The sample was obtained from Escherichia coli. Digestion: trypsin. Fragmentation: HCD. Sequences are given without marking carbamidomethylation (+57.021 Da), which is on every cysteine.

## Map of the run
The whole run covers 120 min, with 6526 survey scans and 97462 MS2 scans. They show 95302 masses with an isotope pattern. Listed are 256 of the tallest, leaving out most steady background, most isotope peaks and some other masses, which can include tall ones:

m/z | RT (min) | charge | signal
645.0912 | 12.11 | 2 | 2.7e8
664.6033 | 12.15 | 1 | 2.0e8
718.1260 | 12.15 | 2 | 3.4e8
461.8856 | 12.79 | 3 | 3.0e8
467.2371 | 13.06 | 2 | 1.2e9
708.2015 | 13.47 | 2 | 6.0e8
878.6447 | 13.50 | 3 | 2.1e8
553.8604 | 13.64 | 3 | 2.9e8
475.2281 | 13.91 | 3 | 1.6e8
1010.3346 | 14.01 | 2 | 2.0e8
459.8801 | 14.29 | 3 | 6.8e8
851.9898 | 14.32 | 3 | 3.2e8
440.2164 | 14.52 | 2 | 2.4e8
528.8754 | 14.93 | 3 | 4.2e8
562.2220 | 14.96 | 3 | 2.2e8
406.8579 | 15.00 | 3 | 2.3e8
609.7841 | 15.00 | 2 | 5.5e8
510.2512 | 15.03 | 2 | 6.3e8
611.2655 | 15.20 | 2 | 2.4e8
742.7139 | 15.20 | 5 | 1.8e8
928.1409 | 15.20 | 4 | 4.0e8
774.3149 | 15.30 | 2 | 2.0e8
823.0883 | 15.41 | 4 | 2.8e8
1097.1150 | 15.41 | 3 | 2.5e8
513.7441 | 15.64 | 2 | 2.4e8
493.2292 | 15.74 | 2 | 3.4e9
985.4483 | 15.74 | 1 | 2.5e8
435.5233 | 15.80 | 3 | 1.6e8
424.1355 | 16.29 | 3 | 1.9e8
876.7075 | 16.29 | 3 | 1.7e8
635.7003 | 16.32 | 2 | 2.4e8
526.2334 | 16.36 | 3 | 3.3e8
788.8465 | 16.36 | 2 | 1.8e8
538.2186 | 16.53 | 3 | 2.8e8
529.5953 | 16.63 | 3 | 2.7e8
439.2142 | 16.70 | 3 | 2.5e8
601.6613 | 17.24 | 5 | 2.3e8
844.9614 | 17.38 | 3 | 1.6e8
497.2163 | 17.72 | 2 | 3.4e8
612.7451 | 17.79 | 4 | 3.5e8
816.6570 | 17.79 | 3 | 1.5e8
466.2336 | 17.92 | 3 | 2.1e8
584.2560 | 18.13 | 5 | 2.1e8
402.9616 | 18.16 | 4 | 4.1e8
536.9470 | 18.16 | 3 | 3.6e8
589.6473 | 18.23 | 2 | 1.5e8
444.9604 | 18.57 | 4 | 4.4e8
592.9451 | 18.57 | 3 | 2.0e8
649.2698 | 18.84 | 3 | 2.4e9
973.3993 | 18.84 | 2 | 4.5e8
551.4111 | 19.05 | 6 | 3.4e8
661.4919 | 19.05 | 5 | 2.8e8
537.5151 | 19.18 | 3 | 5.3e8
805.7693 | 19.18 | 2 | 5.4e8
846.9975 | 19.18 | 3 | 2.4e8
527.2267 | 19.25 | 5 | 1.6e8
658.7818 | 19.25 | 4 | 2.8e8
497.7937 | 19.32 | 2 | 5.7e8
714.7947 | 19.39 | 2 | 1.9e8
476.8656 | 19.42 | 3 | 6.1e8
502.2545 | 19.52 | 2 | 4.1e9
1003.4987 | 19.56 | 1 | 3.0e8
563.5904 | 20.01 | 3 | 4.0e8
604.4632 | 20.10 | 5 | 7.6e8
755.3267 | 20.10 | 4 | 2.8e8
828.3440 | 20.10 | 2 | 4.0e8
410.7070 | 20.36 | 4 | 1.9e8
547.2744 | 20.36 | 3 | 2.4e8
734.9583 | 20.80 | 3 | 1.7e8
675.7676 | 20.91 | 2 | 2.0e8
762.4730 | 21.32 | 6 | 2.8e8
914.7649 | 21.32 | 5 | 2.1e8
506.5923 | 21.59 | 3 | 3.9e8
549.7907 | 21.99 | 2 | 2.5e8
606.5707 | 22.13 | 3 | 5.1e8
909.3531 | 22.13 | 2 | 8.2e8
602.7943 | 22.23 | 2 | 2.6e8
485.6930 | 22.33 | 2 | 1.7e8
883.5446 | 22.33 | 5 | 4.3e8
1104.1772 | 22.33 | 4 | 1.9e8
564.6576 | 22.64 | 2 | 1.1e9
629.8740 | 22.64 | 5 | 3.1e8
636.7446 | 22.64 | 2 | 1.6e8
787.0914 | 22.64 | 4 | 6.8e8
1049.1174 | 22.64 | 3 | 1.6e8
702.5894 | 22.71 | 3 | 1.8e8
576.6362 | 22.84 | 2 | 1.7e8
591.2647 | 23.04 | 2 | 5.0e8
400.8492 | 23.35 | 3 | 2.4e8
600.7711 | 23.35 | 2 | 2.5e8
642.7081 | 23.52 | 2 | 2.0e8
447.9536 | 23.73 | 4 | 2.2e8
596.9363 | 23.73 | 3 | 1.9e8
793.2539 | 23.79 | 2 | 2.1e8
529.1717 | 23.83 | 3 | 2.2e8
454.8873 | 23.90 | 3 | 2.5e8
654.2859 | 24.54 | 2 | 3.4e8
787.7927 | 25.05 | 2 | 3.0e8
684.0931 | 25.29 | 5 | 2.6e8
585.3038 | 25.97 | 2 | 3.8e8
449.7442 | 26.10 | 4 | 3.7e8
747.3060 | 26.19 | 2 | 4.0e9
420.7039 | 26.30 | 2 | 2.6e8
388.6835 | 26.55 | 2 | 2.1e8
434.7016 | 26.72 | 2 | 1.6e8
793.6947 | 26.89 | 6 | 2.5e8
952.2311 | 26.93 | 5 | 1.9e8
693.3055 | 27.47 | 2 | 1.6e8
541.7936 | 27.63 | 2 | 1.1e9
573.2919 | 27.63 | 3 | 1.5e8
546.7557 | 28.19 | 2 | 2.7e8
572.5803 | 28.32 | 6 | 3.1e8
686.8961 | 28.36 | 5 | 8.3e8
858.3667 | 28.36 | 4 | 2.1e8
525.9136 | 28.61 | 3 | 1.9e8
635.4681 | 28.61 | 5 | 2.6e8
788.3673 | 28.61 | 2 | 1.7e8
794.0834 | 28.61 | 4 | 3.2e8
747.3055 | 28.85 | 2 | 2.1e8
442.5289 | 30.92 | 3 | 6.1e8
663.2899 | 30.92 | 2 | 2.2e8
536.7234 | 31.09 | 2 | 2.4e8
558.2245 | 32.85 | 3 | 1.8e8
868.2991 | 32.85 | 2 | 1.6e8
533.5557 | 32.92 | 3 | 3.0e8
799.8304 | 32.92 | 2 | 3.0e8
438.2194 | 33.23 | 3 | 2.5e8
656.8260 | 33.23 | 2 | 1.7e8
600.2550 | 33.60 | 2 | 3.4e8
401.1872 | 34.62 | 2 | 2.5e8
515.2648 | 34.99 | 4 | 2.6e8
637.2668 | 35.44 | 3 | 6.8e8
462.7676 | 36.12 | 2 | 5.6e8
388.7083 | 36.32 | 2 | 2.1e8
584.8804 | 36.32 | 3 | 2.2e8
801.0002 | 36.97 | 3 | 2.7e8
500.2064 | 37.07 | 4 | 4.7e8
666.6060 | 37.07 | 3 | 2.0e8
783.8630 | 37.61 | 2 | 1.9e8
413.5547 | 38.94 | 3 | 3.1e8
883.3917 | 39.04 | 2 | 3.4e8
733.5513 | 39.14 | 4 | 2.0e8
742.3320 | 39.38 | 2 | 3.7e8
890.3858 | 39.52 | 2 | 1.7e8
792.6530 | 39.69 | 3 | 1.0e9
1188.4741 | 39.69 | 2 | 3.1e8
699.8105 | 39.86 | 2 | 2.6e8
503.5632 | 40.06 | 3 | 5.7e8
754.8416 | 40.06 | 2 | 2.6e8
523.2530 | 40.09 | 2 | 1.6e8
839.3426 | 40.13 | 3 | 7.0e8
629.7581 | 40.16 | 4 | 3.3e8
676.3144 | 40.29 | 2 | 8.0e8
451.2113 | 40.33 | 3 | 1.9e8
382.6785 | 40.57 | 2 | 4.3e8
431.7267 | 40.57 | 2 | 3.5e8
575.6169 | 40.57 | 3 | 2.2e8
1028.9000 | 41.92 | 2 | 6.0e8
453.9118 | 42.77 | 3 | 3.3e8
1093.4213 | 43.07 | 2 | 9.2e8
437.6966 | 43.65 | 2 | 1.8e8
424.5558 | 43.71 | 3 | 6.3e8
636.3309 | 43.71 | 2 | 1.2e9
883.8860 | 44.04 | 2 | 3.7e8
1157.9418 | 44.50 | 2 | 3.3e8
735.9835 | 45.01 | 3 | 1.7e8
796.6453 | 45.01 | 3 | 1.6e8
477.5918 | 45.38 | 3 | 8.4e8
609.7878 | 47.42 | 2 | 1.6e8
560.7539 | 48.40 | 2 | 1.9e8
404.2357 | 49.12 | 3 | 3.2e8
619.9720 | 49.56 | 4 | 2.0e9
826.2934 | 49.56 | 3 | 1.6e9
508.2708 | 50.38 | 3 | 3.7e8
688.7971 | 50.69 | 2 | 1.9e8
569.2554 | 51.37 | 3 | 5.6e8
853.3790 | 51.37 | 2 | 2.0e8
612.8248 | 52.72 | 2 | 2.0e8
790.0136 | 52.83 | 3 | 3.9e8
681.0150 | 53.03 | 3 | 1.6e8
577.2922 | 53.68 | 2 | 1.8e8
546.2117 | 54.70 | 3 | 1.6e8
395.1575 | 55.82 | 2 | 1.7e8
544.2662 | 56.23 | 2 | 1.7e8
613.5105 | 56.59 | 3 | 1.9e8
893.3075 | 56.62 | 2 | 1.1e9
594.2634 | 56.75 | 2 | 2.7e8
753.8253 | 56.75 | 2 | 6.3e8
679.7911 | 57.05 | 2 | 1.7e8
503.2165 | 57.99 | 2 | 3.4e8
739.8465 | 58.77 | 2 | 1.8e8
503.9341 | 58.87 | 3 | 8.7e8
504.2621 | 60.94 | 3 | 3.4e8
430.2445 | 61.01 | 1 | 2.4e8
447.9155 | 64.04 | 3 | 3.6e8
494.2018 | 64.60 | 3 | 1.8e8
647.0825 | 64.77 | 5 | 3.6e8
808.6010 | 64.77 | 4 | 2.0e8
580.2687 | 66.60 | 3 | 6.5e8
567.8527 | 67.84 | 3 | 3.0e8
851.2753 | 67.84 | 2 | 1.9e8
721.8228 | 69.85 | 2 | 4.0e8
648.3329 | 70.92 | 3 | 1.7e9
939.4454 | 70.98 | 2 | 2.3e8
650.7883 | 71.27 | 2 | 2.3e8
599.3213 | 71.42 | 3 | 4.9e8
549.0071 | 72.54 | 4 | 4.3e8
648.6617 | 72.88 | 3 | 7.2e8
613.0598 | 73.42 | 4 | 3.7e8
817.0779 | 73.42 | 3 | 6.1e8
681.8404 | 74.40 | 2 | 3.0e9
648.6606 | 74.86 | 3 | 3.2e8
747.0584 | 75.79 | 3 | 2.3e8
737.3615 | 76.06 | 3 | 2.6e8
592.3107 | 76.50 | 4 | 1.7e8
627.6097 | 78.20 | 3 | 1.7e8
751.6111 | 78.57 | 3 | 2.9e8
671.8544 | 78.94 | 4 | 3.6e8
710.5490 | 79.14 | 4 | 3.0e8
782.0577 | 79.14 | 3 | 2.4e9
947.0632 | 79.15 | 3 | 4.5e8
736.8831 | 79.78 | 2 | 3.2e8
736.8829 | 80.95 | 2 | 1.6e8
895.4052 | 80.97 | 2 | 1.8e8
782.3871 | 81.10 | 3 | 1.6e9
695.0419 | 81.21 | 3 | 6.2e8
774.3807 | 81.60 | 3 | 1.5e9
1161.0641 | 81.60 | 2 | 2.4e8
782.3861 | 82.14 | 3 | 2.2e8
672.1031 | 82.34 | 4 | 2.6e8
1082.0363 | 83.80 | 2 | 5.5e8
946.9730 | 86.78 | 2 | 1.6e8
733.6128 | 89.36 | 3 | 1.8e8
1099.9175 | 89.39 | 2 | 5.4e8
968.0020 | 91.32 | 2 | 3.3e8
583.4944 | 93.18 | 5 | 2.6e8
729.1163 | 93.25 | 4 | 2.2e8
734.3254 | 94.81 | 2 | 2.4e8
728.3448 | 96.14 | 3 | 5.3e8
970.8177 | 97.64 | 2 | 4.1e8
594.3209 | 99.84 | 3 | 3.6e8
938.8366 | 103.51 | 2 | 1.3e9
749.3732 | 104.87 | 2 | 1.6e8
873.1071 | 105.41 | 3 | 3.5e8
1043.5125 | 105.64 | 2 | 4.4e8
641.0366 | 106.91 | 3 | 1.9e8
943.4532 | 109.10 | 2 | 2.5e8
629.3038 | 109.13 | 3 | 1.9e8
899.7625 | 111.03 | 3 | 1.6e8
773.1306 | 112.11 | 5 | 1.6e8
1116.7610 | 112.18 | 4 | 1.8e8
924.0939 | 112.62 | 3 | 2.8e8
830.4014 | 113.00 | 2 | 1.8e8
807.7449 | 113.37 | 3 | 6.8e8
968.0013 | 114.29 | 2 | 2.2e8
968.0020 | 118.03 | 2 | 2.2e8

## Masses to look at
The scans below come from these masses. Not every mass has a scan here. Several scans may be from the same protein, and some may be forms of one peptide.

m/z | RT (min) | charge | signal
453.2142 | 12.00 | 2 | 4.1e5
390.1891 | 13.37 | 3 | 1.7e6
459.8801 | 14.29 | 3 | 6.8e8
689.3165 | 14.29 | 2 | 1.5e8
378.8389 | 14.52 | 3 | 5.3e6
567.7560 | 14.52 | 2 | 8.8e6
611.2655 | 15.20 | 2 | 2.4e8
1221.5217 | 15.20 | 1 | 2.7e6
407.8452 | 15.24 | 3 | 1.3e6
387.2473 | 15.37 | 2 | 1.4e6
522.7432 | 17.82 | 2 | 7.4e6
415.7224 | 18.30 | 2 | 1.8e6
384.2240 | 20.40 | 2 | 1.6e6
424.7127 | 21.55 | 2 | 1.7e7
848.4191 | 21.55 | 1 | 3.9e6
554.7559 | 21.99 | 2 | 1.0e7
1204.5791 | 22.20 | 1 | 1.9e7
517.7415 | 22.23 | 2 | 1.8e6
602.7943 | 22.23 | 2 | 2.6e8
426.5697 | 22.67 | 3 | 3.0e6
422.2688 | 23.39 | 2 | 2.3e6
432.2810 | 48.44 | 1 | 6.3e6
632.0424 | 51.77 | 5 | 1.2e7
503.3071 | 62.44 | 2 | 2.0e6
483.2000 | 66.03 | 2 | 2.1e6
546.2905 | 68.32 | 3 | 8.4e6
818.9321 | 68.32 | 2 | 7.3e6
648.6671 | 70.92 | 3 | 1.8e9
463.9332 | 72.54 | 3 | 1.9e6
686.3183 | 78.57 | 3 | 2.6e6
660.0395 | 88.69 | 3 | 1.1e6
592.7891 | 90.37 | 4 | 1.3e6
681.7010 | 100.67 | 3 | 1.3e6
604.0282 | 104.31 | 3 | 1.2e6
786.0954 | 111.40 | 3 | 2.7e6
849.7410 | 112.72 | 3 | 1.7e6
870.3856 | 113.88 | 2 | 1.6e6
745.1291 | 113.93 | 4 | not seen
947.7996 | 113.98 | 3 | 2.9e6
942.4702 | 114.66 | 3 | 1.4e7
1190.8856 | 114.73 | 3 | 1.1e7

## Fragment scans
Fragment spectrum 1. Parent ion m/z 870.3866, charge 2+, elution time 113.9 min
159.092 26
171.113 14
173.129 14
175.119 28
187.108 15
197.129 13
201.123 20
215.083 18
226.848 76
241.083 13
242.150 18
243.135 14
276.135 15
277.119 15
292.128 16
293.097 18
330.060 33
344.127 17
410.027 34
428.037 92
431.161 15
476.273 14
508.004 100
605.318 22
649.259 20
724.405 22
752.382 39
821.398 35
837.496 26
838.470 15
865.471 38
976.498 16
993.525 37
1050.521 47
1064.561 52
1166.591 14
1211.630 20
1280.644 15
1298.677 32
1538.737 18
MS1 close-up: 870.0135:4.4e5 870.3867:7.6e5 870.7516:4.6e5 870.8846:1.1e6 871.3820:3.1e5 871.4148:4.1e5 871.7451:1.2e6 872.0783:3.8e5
Annotation: 476.273 = y4, 605.318 = y5, 752.382 = y6, 865.471 = y7, 993.525 = y8, 1064.561 = y9, 1211.630 = y10, 1298.677 = y11, 976.498 = y8-NH3, 1280.644 = y11-H2O, 215.083 = b2-H3PO4, 344.127 = b3-H3PO4, 431.161 = b4-H3PO4, 649.259 = b6-H3PO4, 821.398 = precursor-H3PO4^2
Assignment: MT[Phospho]ESFAQLFEESLK
Confidence in the match: fairly high, 90%
Runners-up: MTES[Phospho]FAQLFEESLK [very low, 10%]
Same sequence; the site is what is uncertain.

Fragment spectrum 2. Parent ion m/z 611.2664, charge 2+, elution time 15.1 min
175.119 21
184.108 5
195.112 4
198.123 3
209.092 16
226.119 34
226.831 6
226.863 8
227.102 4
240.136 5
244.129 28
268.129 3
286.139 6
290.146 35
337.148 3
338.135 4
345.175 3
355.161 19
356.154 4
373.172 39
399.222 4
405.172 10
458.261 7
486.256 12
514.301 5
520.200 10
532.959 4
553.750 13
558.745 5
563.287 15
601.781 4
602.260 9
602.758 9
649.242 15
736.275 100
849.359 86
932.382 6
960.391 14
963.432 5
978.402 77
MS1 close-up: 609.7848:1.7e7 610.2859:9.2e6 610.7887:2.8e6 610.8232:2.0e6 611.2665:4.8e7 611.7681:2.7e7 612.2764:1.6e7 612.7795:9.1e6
Annotation: 175.119 = y1, 290.146 = y2, 405.172 = y3, 520.200 = y4, 649.242 = y5, 736.275 = y6, 849.359 = y7, 978.402 = y8, 553.750 = y9^2, 244.129 = b2, 373.172 = b3, 486.256 = b4, 932.382 = b8, 960.391 = y8-H2O, 226.119 = b2-H2O, 227.102 = b2-NH3, 355.161 = b3-H2O, 345.175 = a3, 458.261 = a4, 602.260 = precursor-H2O^2, 602.758 = precursor-H2O^2 iso1
Assignment: DKEISEDDDR
Confidence in the match: high, 99%

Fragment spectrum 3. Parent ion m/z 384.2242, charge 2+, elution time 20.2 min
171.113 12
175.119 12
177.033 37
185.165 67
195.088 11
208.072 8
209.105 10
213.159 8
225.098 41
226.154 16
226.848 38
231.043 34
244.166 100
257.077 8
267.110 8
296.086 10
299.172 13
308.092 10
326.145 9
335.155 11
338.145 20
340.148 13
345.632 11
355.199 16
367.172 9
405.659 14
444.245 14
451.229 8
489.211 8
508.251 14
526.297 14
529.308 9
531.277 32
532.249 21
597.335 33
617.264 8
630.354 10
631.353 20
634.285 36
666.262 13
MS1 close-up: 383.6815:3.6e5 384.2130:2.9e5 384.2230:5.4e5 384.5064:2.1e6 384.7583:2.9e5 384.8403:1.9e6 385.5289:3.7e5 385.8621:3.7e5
Annotation: 526.297 = y4, 597.335 = y5, 299.172 = y5^2, 171.113 = b2, 508.251 = b5
Assignment: GLAHEIK
Confidence in the match: fairly high, 90%

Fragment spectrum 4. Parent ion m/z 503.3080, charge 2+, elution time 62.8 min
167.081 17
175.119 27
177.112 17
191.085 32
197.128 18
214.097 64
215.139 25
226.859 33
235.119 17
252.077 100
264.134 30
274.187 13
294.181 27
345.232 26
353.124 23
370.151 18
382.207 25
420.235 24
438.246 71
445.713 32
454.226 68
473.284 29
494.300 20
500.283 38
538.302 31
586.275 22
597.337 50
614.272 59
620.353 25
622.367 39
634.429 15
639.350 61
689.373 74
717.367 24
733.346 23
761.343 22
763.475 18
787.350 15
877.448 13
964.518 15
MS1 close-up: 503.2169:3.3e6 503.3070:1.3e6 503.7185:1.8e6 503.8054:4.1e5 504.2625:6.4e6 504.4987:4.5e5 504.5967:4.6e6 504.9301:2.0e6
Annotation: 634.429 = y5, 763.475 = y6, 215.139 = a2, 494.300 = precursor-H2O^2
Assignment: ELEFKVIK
Confidence in the match: low, 60%
Runners-up: VLYRQAVR as its M+1 isotope [very low, 10%]
The evidence is split between these peptides.

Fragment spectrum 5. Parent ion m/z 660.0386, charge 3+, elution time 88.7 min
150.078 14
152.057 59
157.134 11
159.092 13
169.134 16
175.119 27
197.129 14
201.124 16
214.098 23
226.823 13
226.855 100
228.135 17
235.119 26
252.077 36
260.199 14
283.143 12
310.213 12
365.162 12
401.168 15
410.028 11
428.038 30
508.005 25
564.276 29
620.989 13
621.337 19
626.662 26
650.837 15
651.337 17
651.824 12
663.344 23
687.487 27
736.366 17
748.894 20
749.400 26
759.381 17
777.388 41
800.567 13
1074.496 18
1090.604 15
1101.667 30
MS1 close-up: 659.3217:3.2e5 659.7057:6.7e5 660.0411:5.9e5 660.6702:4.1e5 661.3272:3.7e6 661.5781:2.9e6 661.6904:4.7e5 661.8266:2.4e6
Annotation: 260.199 = y2, 687.487 = y6, 800.567 = y7, 1101.667 = y10, 235.119 = b2, 564.276 = b5, 663.344 = b6, 777.388 = b7, 759.381 = b7-H2O, 749.400 = a7, 401.168 = int VGDE
Assignment: HPSEIVNVGDEITVKVLK as its M+1 isotope
Confidence in the match: fairly high, 90%

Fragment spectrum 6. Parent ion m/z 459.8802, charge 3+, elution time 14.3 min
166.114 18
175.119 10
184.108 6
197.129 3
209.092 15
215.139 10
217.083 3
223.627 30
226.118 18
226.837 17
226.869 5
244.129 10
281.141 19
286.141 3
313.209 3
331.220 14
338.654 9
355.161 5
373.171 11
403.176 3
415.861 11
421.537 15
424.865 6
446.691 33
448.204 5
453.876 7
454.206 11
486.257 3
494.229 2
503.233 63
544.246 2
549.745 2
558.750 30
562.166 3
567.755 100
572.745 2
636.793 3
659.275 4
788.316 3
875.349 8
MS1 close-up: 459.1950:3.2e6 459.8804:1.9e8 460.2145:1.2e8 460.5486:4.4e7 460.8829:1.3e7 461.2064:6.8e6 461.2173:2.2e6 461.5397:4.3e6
Compared with scan 2, the neutral mass is about 156.10 Da heavier. Recurring here: scan 2's b2, b3, b4 and y1.
Annotation: 175.119 = y1, 331.220 = y2, 166.114 = y2^2, 223.627 = y3^2, 281.141 = y4^2, 338.654 = y5^2, 403.176 = y6^2, 446.691 = y7^2, 503.233 = y8^2, 567.755 = y9^2, 421.537 = y10^3, 244.129 = b2, 373.171 = b3, 486.257 = b4, 313.209 = y2-H2O, 544.246 = y4-NH3, 659.275 = y5-NH3, 788.316 = y6-NH3, 875.349 = y7-NH3, 494.229 = y8-H2O^2, 558.750 = y9-H2O^2, 226.118 = b2-H2O, 355.161 = b3-H2O, 453.876 = precursor-H2O^3, 454.206 = precursor-NH3^3, 217.083 = int SE
Assignment: DKEISEDDDRR
Confidence in the match: high, 99%

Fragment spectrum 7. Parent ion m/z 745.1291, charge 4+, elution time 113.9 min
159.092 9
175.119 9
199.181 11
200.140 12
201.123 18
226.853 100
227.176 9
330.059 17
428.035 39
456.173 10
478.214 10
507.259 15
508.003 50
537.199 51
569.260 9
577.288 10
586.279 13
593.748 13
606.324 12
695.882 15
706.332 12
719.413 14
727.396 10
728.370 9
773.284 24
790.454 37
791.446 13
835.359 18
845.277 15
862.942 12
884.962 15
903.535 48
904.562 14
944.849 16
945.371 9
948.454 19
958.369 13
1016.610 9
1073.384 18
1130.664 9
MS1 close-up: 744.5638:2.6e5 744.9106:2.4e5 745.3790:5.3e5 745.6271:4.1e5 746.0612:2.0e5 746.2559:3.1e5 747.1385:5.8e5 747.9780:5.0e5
Annotation: 175.119 = y1, 884.962 = y16^2, 200.140 = a2, 159.092 = imm W
Assignment: NLTDYGAFVDLGGVDGLLHITDMAWKR
Confidence in the match: low, 60%

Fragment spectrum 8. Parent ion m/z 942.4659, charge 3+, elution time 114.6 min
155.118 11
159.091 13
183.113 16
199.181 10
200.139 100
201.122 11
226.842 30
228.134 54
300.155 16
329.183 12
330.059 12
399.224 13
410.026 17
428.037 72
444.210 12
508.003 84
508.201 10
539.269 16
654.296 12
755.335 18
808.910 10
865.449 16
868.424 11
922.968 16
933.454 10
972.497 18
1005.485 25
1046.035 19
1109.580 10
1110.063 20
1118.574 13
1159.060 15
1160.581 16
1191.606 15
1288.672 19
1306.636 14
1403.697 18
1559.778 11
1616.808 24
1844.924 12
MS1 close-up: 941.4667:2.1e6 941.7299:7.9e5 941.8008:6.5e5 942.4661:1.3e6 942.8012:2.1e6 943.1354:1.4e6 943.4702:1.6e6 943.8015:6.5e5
Annotation: 539.269 = y4, 654.296 = y5, 755.335 = y6, 868.424 = y7, 1005.485 = y8, 1118.574 = y9, 1288.672 = y11, 1403.697 = y12, 1559.778 = y14, 1616.808 = y15, 808.910 = y15^2, 865.449 = y16^2, 1844.924 = y17, 922.968 = y17^2, 972.497 = y18^2, 1046.035 = y19^2, 1110.063 = y21^2, 1191.606 = y22^2, 228.134 = b2, 329.183 = b3, 444.210 = b4, 200.139 = a2, 399.224 = int DGLL, 159.091 = imm W
Assignment: NLTDYGAFVDLGGVDGLLHITDMAW[Trp->Kynurenin]K
Confidence in the match: fairly high, 85%

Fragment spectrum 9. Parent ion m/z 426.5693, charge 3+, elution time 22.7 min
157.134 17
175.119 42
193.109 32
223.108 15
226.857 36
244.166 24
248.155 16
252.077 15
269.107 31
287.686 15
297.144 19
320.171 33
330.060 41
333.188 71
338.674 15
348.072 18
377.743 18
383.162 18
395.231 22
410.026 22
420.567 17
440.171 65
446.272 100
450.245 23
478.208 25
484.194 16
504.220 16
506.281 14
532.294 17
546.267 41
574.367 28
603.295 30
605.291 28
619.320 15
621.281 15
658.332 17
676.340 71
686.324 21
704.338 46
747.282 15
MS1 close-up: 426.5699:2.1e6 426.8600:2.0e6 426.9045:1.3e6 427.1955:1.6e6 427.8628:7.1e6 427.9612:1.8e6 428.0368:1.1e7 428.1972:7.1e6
Annotation: 175.119 = y1, 333.188 = y3, 446.272 = y4, 574.367 = y5, 287.686 = y5^2, 320.171 = b2, 546.267 = b4, 704.338 = b6, 686.324 = b6-H2O, 420.567 = precursor-H2O^3
Assignment: RYPEGTKLTGR
Confidence in the match: high, 99%
Probably mixed in: HMNGYGSHTFK (3+), giving 269.107 = b2, 395.231 = y3, 440.171 = b4, 619.320 = y5, 676.340 = y6

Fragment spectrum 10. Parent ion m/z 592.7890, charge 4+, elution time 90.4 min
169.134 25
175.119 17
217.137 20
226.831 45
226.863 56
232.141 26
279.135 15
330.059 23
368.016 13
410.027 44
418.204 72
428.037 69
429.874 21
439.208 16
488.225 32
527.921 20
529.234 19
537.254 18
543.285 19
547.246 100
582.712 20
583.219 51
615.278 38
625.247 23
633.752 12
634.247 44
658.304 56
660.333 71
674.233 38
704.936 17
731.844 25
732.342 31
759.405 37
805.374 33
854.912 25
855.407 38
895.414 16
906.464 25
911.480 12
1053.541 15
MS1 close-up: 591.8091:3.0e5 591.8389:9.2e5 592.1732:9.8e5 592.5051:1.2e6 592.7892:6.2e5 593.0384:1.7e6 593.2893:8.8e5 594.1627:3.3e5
Annotation: 175.119 = y1, 232.141 = y2, 418.204 = y4, 547.246 = y5, 660.333 = y6, 759.405 = y7, 906.464 = y8, 1053.541 = y9, 895.414 = b8, 658.304 = b11^2, 439.208 = b11^3, 731.844 = b12^2, 488.225 = b12^3, 805.374 = b13^2, 537.254 = b13^3, 854.912 = b14^2, 529.234 = y5-H2O, 732.342 = b12^2 iso1, 855.407 = b14^2 iso1
Assignment: APDHKSMQPWHFFVIEGEGR
Confidence in the match: fairly high, 90%

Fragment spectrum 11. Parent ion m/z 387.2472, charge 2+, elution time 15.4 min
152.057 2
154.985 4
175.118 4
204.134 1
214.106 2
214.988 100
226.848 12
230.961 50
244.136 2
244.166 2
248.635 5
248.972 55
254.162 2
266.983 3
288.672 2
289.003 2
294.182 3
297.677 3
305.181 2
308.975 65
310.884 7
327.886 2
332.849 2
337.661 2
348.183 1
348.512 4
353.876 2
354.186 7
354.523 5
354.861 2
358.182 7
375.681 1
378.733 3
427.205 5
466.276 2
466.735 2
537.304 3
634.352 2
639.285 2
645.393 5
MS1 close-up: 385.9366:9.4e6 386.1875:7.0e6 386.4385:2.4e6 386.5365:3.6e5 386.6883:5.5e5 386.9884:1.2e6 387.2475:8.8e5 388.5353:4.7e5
Annotation: 204.134 = y2, 305.181 = y3, 645.393 = y7, 378.733 = precursor-NH3^2
Assignment: KGAIVTGK
Confidence in the match: fairly high, 90%

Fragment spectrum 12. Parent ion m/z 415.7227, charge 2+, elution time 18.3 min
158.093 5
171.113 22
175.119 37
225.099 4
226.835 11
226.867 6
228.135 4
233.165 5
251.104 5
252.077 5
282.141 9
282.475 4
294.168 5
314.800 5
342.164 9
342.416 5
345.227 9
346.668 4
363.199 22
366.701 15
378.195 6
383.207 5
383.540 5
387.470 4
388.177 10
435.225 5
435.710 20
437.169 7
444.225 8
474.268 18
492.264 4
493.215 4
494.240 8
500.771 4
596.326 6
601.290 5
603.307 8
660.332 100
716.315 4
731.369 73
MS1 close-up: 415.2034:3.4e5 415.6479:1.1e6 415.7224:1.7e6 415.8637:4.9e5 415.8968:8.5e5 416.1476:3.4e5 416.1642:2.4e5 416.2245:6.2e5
Annotation: 175.119 = y1, 345.227 = y3, 474.268 = y4, 603.307 = y5, 660.332 = y6, 731.369 = y7, 171.113 = b2, 228.135 = b3, 158.093 = y1-NH3
Assignment: VAGEEAVR
Confidence in the match: high, 99%

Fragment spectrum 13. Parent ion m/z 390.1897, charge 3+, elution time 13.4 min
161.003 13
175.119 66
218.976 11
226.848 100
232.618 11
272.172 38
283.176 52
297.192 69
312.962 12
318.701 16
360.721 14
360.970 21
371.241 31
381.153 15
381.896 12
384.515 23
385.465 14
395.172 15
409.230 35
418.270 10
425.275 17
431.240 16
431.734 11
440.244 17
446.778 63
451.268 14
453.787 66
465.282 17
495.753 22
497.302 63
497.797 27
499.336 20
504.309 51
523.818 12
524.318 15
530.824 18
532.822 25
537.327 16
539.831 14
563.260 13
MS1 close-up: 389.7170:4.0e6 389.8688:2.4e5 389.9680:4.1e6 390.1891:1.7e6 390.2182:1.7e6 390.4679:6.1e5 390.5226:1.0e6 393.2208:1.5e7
Annotation: 175.119 = y1, 272.172 = y2, 371.241 = y3, 499.336 = y4, 318.701 = y5^2, 440.244 = y7^2, 431.240 = y7-H2O^2, 431.734 = y7-NH3^2, 384.515 = precursor-NH3^3, 381.153 = int ENH
Assignment: CEENHKVPR
Confidence in the match: high, 99%

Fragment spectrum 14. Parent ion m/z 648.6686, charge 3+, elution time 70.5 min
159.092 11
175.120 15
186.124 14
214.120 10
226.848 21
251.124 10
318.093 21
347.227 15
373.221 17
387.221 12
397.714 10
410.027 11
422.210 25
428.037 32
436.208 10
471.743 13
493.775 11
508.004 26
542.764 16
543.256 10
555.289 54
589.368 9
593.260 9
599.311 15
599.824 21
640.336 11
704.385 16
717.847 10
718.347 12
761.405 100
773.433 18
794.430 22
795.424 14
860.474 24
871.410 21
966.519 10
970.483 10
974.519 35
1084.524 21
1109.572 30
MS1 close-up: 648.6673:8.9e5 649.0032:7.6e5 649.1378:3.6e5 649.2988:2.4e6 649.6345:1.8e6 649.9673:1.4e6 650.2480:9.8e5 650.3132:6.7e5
Annotation: 347.227 = y3, 704.385 = y6, 761.405 = y7, 860.474 = y8, 974.519 = y9, 871.410 = b7, 436.208 = b7^2, 970.483 = b8, 1084.524 = b9, 542.764 = b9^2, 773.433 = b7-H3PO4, 387.221 = b7-H3PO4^2, 493.775 = b9-H3PO4^2
Assignment: VKHPS[Phospho]EIVNVGDEITVK
Confidence in the match: fairly high, 90%

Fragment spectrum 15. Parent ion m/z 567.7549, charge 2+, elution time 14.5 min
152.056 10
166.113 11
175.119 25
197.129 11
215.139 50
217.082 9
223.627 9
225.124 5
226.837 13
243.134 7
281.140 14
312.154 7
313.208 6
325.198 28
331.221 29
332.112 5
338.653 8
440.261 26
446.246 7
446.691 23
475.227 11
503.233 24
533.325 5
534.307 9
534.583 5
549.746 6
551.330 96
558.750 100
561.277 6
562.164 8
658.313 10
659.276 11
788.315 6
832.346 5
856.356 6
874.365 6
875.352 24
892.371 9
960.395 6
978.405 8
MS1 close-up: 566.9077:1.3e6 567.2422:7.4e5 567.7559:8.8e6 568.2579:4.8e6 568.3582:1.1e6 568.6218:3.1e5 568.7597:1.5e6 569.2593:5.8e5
Relative to scan 6, the neutral mass is about 243.12 Da lighter. The peaks in common include scan 6's y1, y2, y4^2, y5^2, y7^2 and y8^2. Moved by the same mass: scan 6's b4 to 243.134 (b2 here).
Annotation: 175.119 = y1, 331.221 = y2, 446.246 = y3, 561.277 = y4, 281.140 = y4^2, 338.653 = y5^2, 892.371 = y7, 446.691 = y7^2, 503.233 = y8^2, 243.134 = b2, 960.395 = b8, 313.208 = y2-H2O, 659.276 = y5-NH3, 788.315 = y6-NH3, 874.365 = y7-H2O, 875.352 = y7-NH3, 225.124 = b2-H2O, 312.154 = b3-H2O, 215.139 = a2, 558.750 = precursor-H2O^2, 217.082 = int SE, 332.112 = int SED
Assignment: EISEDDDRR
Confidence in the match: high, 99%

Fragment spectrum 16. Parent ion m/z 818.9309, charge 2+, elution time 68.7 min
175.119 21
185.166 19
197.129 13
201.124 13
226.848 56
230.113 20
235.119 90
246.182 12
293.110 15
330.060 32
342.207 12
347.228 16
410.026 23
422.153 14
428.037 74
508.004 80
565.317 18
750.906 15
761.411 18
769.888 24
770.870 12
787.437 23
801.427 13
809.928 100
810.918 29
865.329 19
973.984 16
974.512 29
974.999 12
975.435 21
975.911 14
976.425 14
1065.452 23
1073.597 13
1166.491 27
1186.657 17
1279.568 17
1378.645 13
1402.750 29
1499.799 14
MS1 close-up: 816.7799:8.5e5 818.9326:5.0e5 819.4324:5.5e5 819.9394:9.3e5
Relative to scan 14, this peptide measures about 307.14 Da lighter. Shared peaks include that scan's y3, y7 and y9.
Annotation: 246.182 = y2, 347.228 = y3, 761.411 = y7, 974.512 = y9, 1073.597 = y10, 1186.657 = y11, 1402.750 = y13, 1499.799 = y14, 235.119 = b2, 809.928 = precursor-H2O^2
Assignment: HPSEIVNVGDEITVK
Confidence in the match: high, 99%

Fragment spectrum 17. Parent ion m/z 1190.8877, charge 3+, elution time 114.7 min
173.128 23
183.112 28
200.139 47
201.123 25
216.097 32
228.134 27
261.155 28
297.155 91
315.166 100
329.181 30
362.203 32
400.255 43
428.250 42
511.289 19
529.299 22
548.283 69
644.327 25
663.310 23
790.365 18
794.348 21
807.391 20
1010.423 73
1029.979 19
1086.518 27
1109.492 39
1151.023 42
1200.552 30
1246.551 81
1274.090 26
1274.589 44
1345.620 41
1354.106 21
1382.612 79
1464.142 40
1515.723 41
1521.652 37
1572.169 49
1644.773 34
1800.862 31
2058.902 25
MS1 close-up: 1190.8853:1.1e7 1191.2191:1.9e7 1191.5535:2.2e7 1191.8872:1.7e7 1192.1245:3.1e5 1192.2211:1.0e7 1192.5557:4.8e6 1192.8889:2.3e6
Annotation: 261.155 = y2, 362.203 = y3, 548.283 = y4, 663.310 = y5, 794.348 = y6, 1010.423 = y8, 1109.492 = y9, 1246.551 = y10, 1345.620 = y11, 1515.723 = y13, 1644.773 = y14, 1800.862 = y16, 1029.979 = y18^2, 1086.518 = y19^2, 1151.023 = y20^2, 1200.552 = y21^2, 1274.090 = y22^2, 1354.106 = y23^2, 1382.612 = y24^2, 1464.142 = y25^2, 201.123 = b2, 315.166 = b3, 428.250 = b4, 529.299 = b5, 644.327 = b6, 807.391 = b7, 183.112 = b2-H2O, 297.155 = b3-H2O, 511.289 = b5-H2O, 790.365 = b7-NH3, 173.128 = a2, 400.255 = a4, 200.139 = int NL-CO, 216.097 = int TN, 228.134 = int NL, 329.181 = int TNL, 1274.589 = y22^2 iso1
Assignment: VTNLTDYGCFVEIEEGVEGLVHVSEMDWTNK
Confidence in the match: high, 99%

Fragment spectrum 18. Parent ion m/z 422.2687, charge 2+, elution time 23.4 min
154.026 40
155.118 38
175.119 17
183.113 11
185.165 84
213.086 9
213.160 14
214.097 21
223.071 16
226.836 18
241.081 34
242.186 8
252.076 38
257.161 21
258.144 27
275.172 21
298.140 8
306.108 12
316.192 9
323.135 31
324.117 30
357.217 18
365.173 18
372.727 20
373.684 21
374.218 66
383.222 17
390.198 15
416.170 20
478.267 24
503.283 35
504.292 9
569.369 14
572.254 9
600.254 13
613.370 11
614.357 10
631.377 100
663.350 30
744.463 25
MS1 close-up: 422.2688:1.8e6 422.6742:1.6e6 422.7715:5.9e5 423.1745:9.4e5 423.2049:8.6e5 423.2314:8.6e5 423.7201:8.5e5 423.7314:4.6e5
Annotation: 275.172 = y2, 390.198 = y3, 503.283 = y4, 631.377 = y5, 316.192 = y5^2, 744.463 = y6, 213.160 = b2, 569.369 = b5, 257.161 = y2-H2O, 258.144 = y2-NH3, 613.370 = y5-H2O, 614.357 = y5-NH3, 185.165 = a2
Assignment: VIKLDQK
Confidence in the match: high, 99%

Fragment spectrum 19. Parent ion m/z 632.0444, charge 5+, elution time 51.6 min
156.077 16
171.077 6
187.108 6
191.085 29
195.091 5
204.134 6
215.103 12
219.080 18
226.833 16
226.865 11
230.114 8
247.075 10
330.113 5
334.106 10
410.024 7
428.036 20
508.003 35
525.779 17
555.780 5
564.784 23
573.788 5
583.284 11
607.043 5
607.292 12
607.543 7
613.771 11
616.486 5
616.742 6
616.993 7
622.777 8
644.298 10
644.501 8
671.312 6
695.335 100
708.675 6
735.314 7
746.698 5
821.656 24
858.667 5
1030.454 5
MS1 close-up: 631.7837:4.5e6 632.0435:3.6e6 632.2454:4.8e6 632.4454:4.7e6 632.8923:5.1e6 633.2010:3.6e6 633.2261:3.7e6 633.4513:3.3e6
Annotation: 156.077 = y1, 821.656 = y23^3, 219.080 = b2, 334.106 = b3, 191.085 = a2
Assignment: SMDMTQPEGEHSAHEGMEGMDMSHAESAH
Confidence in the match: low, 60%

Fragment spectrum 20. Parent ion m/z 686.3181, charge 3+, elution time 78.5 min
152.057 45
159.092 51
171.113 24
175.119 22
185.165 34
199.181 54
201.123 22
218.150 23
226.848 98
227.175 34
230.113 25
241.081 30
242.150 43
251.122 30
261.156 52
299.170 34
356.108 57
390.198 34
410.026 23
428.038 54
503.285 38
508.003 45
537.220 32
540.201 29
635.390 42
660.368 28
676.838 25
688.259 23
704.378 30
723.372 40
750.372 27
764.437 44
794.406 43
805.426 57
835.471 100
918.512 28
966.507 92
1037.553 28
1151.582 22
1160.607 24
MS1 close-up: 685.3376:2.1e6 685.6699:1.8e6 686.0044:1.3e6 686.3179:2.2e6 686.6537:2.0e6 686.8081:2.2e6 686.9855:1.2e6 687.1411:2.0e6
Annotation: 218.150 = y2, 635.390 = y6, 764.437 = y7, 835.471 = y8, 966.507 = y9, 1037.553 = y10, 1151.582 = y11, 676.838 = y13^2, 750.372 = y14^2, 201.123 = y2-NH3, 241.081 = b2-NH3, 356.108 = b3-NH3, 540.201 = b5-H2O, 688.259 = b6-NH3, 230.113 = a2
Assignment: QEDANFSNNAMAEAFKAAK
Confidence in the match: high, 99%
Probably mixed in: VINQLTGGLAGMAK (2+), giving 704.378 = y8, 805.426 = y9, 918.512 = y10, 1160.607 = y12

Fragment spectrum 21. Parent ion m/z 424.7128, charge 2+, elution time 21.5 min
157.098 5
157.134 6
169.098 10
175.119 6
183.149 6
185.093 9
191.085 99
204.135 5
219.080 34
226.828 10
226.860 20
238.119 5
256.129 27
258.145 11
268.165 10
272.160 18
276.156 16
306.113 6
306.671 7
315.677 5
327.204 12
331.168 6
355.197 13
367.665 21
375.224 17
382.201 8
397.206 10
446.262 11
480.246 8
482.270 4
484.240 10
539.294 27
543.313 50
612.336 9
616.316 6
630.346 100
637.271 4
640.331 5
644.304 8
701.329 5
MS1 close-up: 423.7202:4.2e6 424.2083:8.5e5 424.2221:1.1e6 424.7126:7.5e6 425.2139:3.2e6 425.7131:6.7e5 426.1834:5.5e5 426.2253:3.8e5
Annotation: 276.156 = y2, 375.224 = y3, 446.262 = y4, 543.313 = y5, 272.160 = y5^2, 630.346 = y6, 315.677 = y6^2, 219.080 = b2, 306.113 = b3, 258.145 = y2-H2O, 612.336 = y6-H2O, 306.671 = y6-H2O^2, 191.085 = a2, 157.098 = int SP-CO, 169.098 = int PA, 185.093 = int SP, 238.119 = int SPA-H2O, 256.129 = int SPA, 268.165 = int PAV, 355.197 = int SPAV, 397.206 = int PAVE
Assignment: SMSPAVEK
Confidence in the match: high, 99%

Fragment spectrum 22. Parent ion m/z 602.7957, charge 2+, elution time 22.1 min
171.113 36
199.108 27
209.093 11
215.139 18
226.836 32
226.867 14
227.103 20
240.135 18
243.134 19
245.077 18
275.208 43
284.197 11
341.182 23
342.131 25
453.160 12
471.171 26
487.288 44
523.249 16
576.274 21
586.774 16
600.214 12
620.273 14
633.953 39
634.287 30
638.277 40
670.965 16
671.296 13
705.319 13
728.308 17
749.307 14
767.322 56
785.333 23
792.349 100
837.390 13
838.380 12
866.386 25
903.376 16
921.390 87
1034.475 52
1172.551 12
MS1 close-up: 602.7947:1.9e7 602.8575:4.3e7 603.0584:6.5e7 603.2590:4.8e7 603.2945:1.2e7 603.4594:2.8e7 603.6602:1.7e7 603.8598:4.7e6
Annotation: 576.274 = y5, 705.319 = y6, 792.349 = y7, 921.390 = y8, 1034.475 = y9, 171.113 = b2, 284.197 = b3, 903.376 = y8-H2O
Assignment: AVIESENSAER
Confidence in the match: high, 99%

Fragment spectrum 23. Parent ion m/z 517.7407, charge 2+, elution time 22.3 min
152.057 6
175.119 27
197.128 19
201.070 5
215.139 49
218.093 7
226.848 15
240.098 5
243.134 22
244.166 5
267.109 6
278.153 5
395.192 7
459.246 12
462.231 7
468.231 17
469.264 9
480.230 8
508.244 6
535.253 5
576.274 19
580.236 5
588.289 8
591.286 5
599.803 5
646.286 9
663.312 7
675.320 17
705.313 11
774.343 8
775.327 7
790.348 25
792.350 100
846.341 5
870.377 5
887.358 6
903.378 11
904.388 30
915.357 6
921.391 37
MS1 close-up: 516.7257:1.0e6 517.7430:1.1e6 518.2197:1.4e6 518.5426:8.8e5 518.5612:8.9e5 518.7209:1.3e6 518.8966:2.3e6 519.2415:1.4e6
Against scan 22, this peptide measures about 170.11 Da lighter. The two peak together, so the shorter may have broken off the longer in the ion source. Shared peaks include that scan's y5, y6, y7 and y8.
Annotation: 175.119 = y1, 462.231 = y4, 576.274 = y5, 705.313 = y6, 792.350 = y7, 921.391 = y8, 243.134 = b2, 774.343 = y7-H2O, 775.327 = y7-NH3, 903.378 = y8-H2O, 215.139 = a2
Assignment: IESENSAER
Confidence in the match: high, 99%

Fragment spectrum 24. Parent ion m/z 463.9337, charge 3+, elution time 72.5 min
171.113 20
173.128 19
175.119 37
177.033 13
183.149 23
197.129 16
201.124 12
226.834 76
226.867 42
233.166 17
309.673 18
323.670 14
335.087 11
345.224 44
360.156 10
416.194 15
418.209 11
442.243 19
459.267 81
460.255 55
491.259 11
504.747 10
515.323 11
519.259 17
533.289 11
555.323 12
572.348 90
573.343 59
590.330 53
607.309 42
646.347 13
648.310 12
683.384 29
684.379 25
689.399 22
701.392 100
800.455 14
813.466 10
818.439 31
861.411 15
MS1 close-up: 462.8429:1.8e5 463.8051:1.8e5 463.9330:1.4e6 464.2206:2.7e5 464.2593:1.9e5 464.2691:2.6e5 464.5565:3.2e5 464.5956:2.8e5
Annotation: 175.119 = y1, 345.224 = y3, 459.267 = y4, 572.348 = y5, 701.392 = y6, 800.455 = y7, 590.330 = b6, 689.399 = b7, 818.439 = b8, 442.243 = y4-NH3, 555.323 = y5-NH3, 683.384 = y6-H2O, 171.113 = int GI, 173.128 = int TV-CO, 201.124 = int TV
Assignment: VKGGFTVELNGIR
Confidence in the match: high, 99%

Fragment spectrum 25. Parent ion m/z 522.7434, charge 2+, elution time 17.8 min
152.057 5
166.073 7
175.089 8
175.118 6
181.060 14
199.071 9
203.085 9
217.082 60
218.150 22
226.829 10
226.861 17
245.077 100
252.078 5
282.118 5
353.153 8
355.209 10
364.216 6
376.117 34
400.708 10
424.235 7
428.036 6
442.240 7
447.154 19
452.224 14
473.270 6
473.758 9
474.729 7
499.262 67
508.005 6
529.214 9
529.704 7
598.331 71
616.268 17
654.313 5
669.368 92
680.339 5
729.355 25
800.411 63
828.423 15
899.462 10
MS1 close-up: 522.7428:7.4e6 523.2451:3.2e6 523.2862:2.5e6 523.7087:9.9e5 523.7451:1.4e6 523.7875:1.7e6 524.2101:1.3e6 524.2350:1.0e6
Annotation: 218.150 = y2, 355.209 = y3, 442.240 = y4, 499.262 = y5, 598.331 = y6, 669.368 = y7, 800.411 = y8, 400.708 = y8^2, 245.077 = b2, 376.117 = b3, 447.154 = b4, 424.235 = y4-H2O, 217.082 = a2, 175.089 = int MA-CO, 203.085 = int MA, 282.118 = int GSH
Assignment: DEMAVGSHAK
Confidence in the match: high, 99%

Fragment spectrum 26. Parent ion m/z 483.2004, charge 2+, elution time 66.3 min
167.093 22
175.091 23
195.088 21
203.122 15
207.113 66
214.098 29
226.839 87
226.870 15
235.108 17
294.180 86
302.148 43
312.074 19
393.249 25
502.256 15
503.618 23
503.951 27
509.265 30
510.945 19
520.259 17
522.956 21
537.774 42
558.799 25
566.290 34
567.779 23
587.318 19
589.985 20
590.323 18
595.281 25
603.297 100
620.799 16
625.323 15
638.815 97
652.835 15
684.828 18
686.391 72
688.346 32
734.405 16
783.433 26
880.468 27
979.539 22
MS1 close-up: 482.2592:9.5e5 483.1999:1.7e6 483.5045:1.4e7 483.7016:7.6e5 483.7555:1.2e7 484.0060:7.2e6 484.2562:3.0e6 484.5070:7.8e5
Annotation: none
Assignment: no confident match

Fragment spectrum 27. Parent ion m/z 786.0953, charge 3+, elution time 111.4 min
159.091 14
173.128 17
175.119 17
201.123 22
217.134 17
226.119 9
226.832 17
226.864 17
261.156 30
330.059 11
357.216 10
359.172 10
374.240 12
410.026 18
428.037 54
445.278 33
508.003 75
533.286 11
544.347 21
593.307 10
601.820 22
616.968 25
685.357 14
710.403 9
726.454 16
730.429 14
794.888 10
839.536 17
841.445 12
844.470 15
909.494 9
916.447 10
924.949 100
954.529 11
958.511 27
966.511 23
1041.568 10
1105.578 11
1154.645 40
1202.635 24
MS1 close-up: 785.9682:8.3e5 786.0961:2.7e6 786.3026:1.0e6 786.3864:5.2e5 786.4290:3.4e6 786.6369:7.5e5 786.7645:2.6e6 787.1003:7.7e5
Annotation: 261.156 = y2, 374.240 = y3, 445.278 = y4, 544.347 = y5, 730.429 = y6, 844.470 = y7, 958.511 = y8, 1105.578 = y9, 1202.635 = y10, 601.820 = y10^2, 201.123 = b2, 726.454 = b7, 839.536 = b8, 1154.645 = b11, 357.216 = y3-NH3, 593.307 = y10-NH3^2, 173.128 = a2, 359.172 = int PFN, 159.091 = imm W
Assignment: ISLGVKQLAEDPFNNWVALNK
Confidence in the match: high, 99%

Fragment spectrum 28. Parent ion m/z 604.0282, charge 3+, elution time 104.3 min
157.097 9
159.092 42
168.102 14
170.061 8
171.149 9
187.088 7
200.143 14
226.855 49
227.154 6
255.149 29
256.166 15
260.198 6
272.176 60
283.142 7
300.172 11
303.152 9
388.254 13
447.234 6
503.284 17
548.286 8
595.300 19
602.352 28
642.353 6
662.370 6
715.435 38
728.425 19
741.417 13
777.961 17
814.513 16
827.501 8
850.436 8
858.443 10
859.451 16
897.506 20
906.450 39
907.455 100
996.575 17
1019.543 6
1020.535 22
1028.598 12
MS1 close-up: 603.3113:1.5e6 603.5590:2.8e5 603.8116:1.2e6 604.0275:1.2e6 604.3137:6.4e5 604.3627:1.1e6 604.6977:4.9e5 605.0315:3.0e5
Annotation: 260.198 = y2, 388.254 = y4, 503.284 = y5, 602.352 = y6, 715.435 = y7, 1028.598 = y10, 728.425 = y14^2, 777.961 = y15^2, 827.501 = y16^2, 157.097 = b2, 256.166 = b3, 897.506 = b9, 996.575 = b10
Assignment: GVVVAIDKDVVLVDAGLK
Confidence in the match: high, 99%
Probably mixed in: WLGGMLTNWK (2+), giving 300.172 = b2, 447.234 = y3, 548.286 = y4, 906.450 = y8, 1019.543 = y9

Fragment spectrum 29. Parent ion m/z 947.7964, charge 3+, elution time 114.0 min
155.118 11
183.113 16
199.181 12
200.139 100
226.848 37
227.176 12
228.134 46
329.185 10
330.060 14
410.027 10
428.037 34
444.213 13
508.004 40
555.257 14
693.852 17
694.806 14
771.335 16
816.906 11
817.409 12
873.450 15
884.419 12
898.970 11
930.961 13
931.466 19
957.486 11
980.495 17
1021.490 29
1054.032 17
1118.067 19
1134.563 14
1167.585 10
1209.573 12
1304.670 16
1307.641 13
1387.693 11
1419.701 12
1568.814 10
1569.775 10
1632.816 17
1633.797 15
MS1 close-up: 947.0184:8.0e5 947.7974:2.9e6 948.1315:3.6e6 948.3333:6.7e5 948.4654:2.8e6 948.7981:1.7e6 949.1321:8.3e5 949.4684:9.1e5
Relative to scan 8, the neutral mass is about 15.99 Da heavier. Recurring here: that scan's b2, b3 and b4. Shifted by that mass: scan 8's y4 to 555.257, y6 to 771.335, y7 to 884.419, y8 to 1021.490, y9 to 1134.563.
Annotation: 555.257 = y4, 771.335 = y6, 884.419 = y7, 1021.490 = y8, 1134.563 = y9, 1304.670 = y11, 1419.701 = y12, 1632.816 = y15, 816.906 = y15^2, 873.450 = y16^2, 930.961 = y17^2, 980.495 = y18^2, 1054.032 = y19^2, 1118.067 = y21^2, 1307.641 = y24^2, 228.134 = b2, 329.185 = b3, 444.213 = b4, 1209.573 = b11, 957.486 = y8-CH4SO, 1568.814 = y15-CH4SO, 898.970 = y17-CH4SO^2, 200.139 = a2, 199.181 = int LL-CO, 227.176 = int LL, 817.409 = y15^2 iso1, 931.466 = y17^2 iso1
Assignment: NLTDYGAFVDLGGVDGLLHITDM[Oxidation]AW[Trp->Kynurenin]K
Confidence in the match: fairly high, 85%

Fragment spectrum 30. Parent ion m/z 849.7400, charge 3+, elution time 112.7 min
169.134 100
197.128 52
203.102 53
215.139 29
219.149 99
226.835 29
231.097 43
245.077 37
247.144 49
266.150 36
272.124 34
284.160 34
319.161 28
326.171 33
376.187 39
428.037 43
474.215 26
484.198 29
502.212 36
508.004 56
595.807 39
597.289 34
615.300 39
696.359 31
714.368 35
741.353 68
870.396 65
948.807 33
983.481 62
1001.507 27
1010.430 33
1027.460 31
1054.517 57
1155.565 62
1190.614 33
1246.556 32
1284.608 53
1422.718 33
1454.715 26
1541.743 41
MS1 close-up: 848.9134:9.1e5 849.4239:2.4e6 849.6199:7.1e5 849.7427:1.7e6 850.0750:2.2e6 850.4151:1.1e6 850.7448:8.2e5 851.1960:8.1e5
Annotation: 1010.430 = y8, 1246.556 = y10, 247.144 = b2, 376.187 = b3, 219.149 = a2
Assignment: FVEIEEGVEGLVHVSEMDWTNK
Confidence in the match: low, 60%

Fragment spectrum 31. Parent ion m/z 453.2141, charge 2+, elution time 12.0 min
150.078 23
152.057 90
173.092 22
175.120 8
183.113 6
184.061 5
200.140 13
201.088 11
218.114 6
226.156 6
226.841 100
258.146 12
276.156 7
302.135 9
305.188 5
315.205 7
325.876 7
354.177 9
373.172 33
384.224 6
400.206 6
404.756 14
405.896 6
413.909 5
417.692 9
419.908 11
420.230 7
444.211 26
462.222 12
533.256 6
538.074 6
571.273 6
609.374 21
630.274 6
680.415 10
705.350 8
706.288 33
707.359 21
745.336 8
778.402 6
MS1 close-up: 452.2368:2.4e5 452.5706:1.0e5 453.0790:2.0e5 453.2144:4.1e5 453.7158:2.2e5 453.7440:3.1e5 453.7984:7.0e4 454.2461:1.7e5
Annotation: 276.156 = y2, 462.222 = y4, 706.288 = y6, 417.692 = y7^2, 200.140 = b2, 444.211 = b4, 630.274 = b6, 258.146 = y2-H2O, 373.172 = y3-H2O, 183.113 = b2-NH3
Assignment: AKDEADEK
Confidence in the match: high, 98%

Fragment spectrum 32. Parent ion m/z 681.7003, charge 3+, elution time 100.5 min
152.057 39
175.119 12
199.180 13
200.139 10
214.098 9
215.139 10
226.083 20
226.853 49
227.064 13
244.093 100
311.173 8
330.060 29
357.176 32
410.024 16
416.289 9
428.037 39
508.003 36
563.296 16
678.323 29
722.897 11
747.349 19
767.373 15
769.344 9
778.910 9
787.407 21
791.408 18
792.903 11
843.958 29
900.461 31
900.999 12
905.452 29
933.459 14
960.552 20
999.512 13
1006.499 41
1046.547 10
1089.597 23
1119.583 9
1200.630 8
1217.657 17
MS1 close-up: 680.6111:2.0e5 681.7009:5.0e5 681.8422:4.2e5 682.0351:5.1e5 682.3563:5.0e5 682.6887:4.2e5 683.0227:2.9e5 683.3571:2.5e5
Annotation: 416.289 = y4, 960.552 = y9, 1089.597 = y10, 1217.657 = y11, 722.897 = y13^2, 787.407 = y14^2, 843.958 = y15^2, 244.093 = b2, 357.176 = b3, 1200.630 = y11-NH3, 778.910 = y14-NH3^2, 226.083 = b2-H2O, 227.064 = b2-NH3
Assignment: DQLLENLQEGMEVKGIVK
Confidence in the match: fairly high, 90%

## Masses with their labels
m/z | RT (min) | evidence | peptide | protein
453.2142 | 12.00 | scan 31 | AKDEADEK | rpsA
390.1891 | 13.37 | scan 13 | CEENHKVPR | ydjA
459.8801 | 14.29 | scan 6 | DKEISEDDDRR | frr
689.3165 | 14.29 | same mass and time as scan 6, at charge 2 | DKEISEDDDRR | frr
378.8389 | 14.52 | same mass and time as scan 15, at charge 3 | EISEDDDRR | frr
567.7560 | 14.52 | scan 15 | EISEDDDRR | frr
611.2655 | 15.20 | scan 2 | DKEISEDDDR | frr
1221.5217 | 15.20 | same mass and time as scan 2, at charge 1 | DKEISEDDDR | frr
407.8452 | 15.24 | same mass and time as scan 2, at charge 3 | DKEISEDDDR | frr
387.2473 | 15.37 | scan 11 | KGAIVTGK | rpsA
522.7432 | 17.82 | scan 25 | DEMAVGSHAK | -
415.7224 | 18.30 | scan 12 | VAGEEAVR | rpsA
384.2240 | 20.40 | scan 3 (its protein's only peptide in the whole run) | GLAHEIK | glnL (rests on one peptide)
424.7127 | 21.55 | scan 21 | SMSPAVEK | frr
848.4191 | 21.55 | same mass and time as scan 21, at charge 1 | SMSPAVEK | frr
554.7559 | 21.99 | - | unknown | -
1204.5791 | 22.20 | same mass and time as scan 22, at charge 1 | AVIESENSAER | rpsA
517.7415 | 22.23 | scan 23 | IESENSAER | rpsA
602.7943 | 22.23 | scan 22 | AVIESENSAER | rpsA
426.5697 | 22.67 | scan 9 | RYPEGTKLTGR | rpsA
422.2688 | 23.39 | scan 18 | VIKLDQK | rpsA
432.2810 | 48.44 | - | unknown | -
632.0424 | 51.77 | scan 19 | SMDMTQPEGEHSAHEGMEGMDMSHAESAH (uncertain) | cyoA, if the peptide is right
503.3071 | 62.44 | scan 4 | ELEFKVIK (uncertain) | rpsA, if the peptide is right
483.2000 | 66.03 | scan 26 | unknown | -
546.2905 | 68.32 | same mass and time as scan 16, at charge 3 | HPSEIVNVGDEITVK | rpsA
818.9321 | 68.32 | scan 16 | HPSEIVNVGDEITVK | rpsA
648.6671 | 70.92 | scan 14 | VKHPS[Phospho]EIVNVGDEITVK | rpsA
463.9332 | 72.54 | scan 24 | VKGGFTVELNGIR | rpsA
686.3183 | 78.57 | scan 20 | QEDANFSNNAMAEAFKAAK | rpsA
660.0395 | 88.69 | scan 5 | HPSEIVNVGDEITVKVLK as its M+1 isotope | rpsA
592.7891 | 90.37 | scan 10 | APDHKSMQPWHFFVIEGEGR | ydjA
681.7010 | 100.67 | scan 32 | DQLLENLQEGMEVKGIVK | rpsA
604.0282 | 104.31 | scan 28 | GVVVAIDKDVVLVDAGLK | rpsA
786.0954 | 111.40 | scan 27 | ISLGVKQLAEDPFNNWVALNK | rpsA
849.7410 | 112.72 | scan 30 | FVEIEEGVEGLVHVSEMDWTNK (uncertain) | rpsA, if the peptide is right
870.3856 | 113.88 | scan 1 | MT[Phospho]ESFAQLFEESLK (site uncertain) | rpsA
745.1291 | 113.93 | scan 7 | NLTDYGAFVDLGGVDGLLHITDMAWKR (uncertain) | rpsA, if the peptide is right
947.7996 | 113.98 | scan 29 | NLTDYGAFVDLGGVDGLLHITDM[Oxidation]AW[Trp->Kynurenin]K | rpsA
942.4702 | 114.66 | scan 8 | NLTDYGAFVDLGGVDGLLHITDMAW[Trp->Kynurenin]K | rpsA
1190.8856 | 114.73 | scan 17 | VTNLTDYGCFVEIEEGVEGLVHVSEMDWTNK | rpsA

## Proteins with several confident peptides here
- Scans 1, 5, 8, 9, 11, 12, 14, 16, 17, 18, 20, 22, 23, 24, 27, 28, 29, 31 and 32: 18 peptides of Small ribosomal subunit protein bS1 (rpsA, P0AG69). These scans cover residues 1-14, 26-43, 116-128, 156-162, 172-226, 228-247, 273-314, 400-407, 429-457, 521-528 and 537-555 of its 557 residues. Scans 4, 7 and 30 may belong here too.
- Scans 2, 6, 15 and 21: 4 peptides of Ribosome-recycling factor (frr, P0A807). These scans cover residues 73-80 and 145-155 of its 185 residues.
- Scans 10 and 13: 2 peptides of Putative NAD(P)H nitroreductase YdjA (ydjA, P0ACY2). These scans cover residues 36-55 and 96-104 of its 183 residues.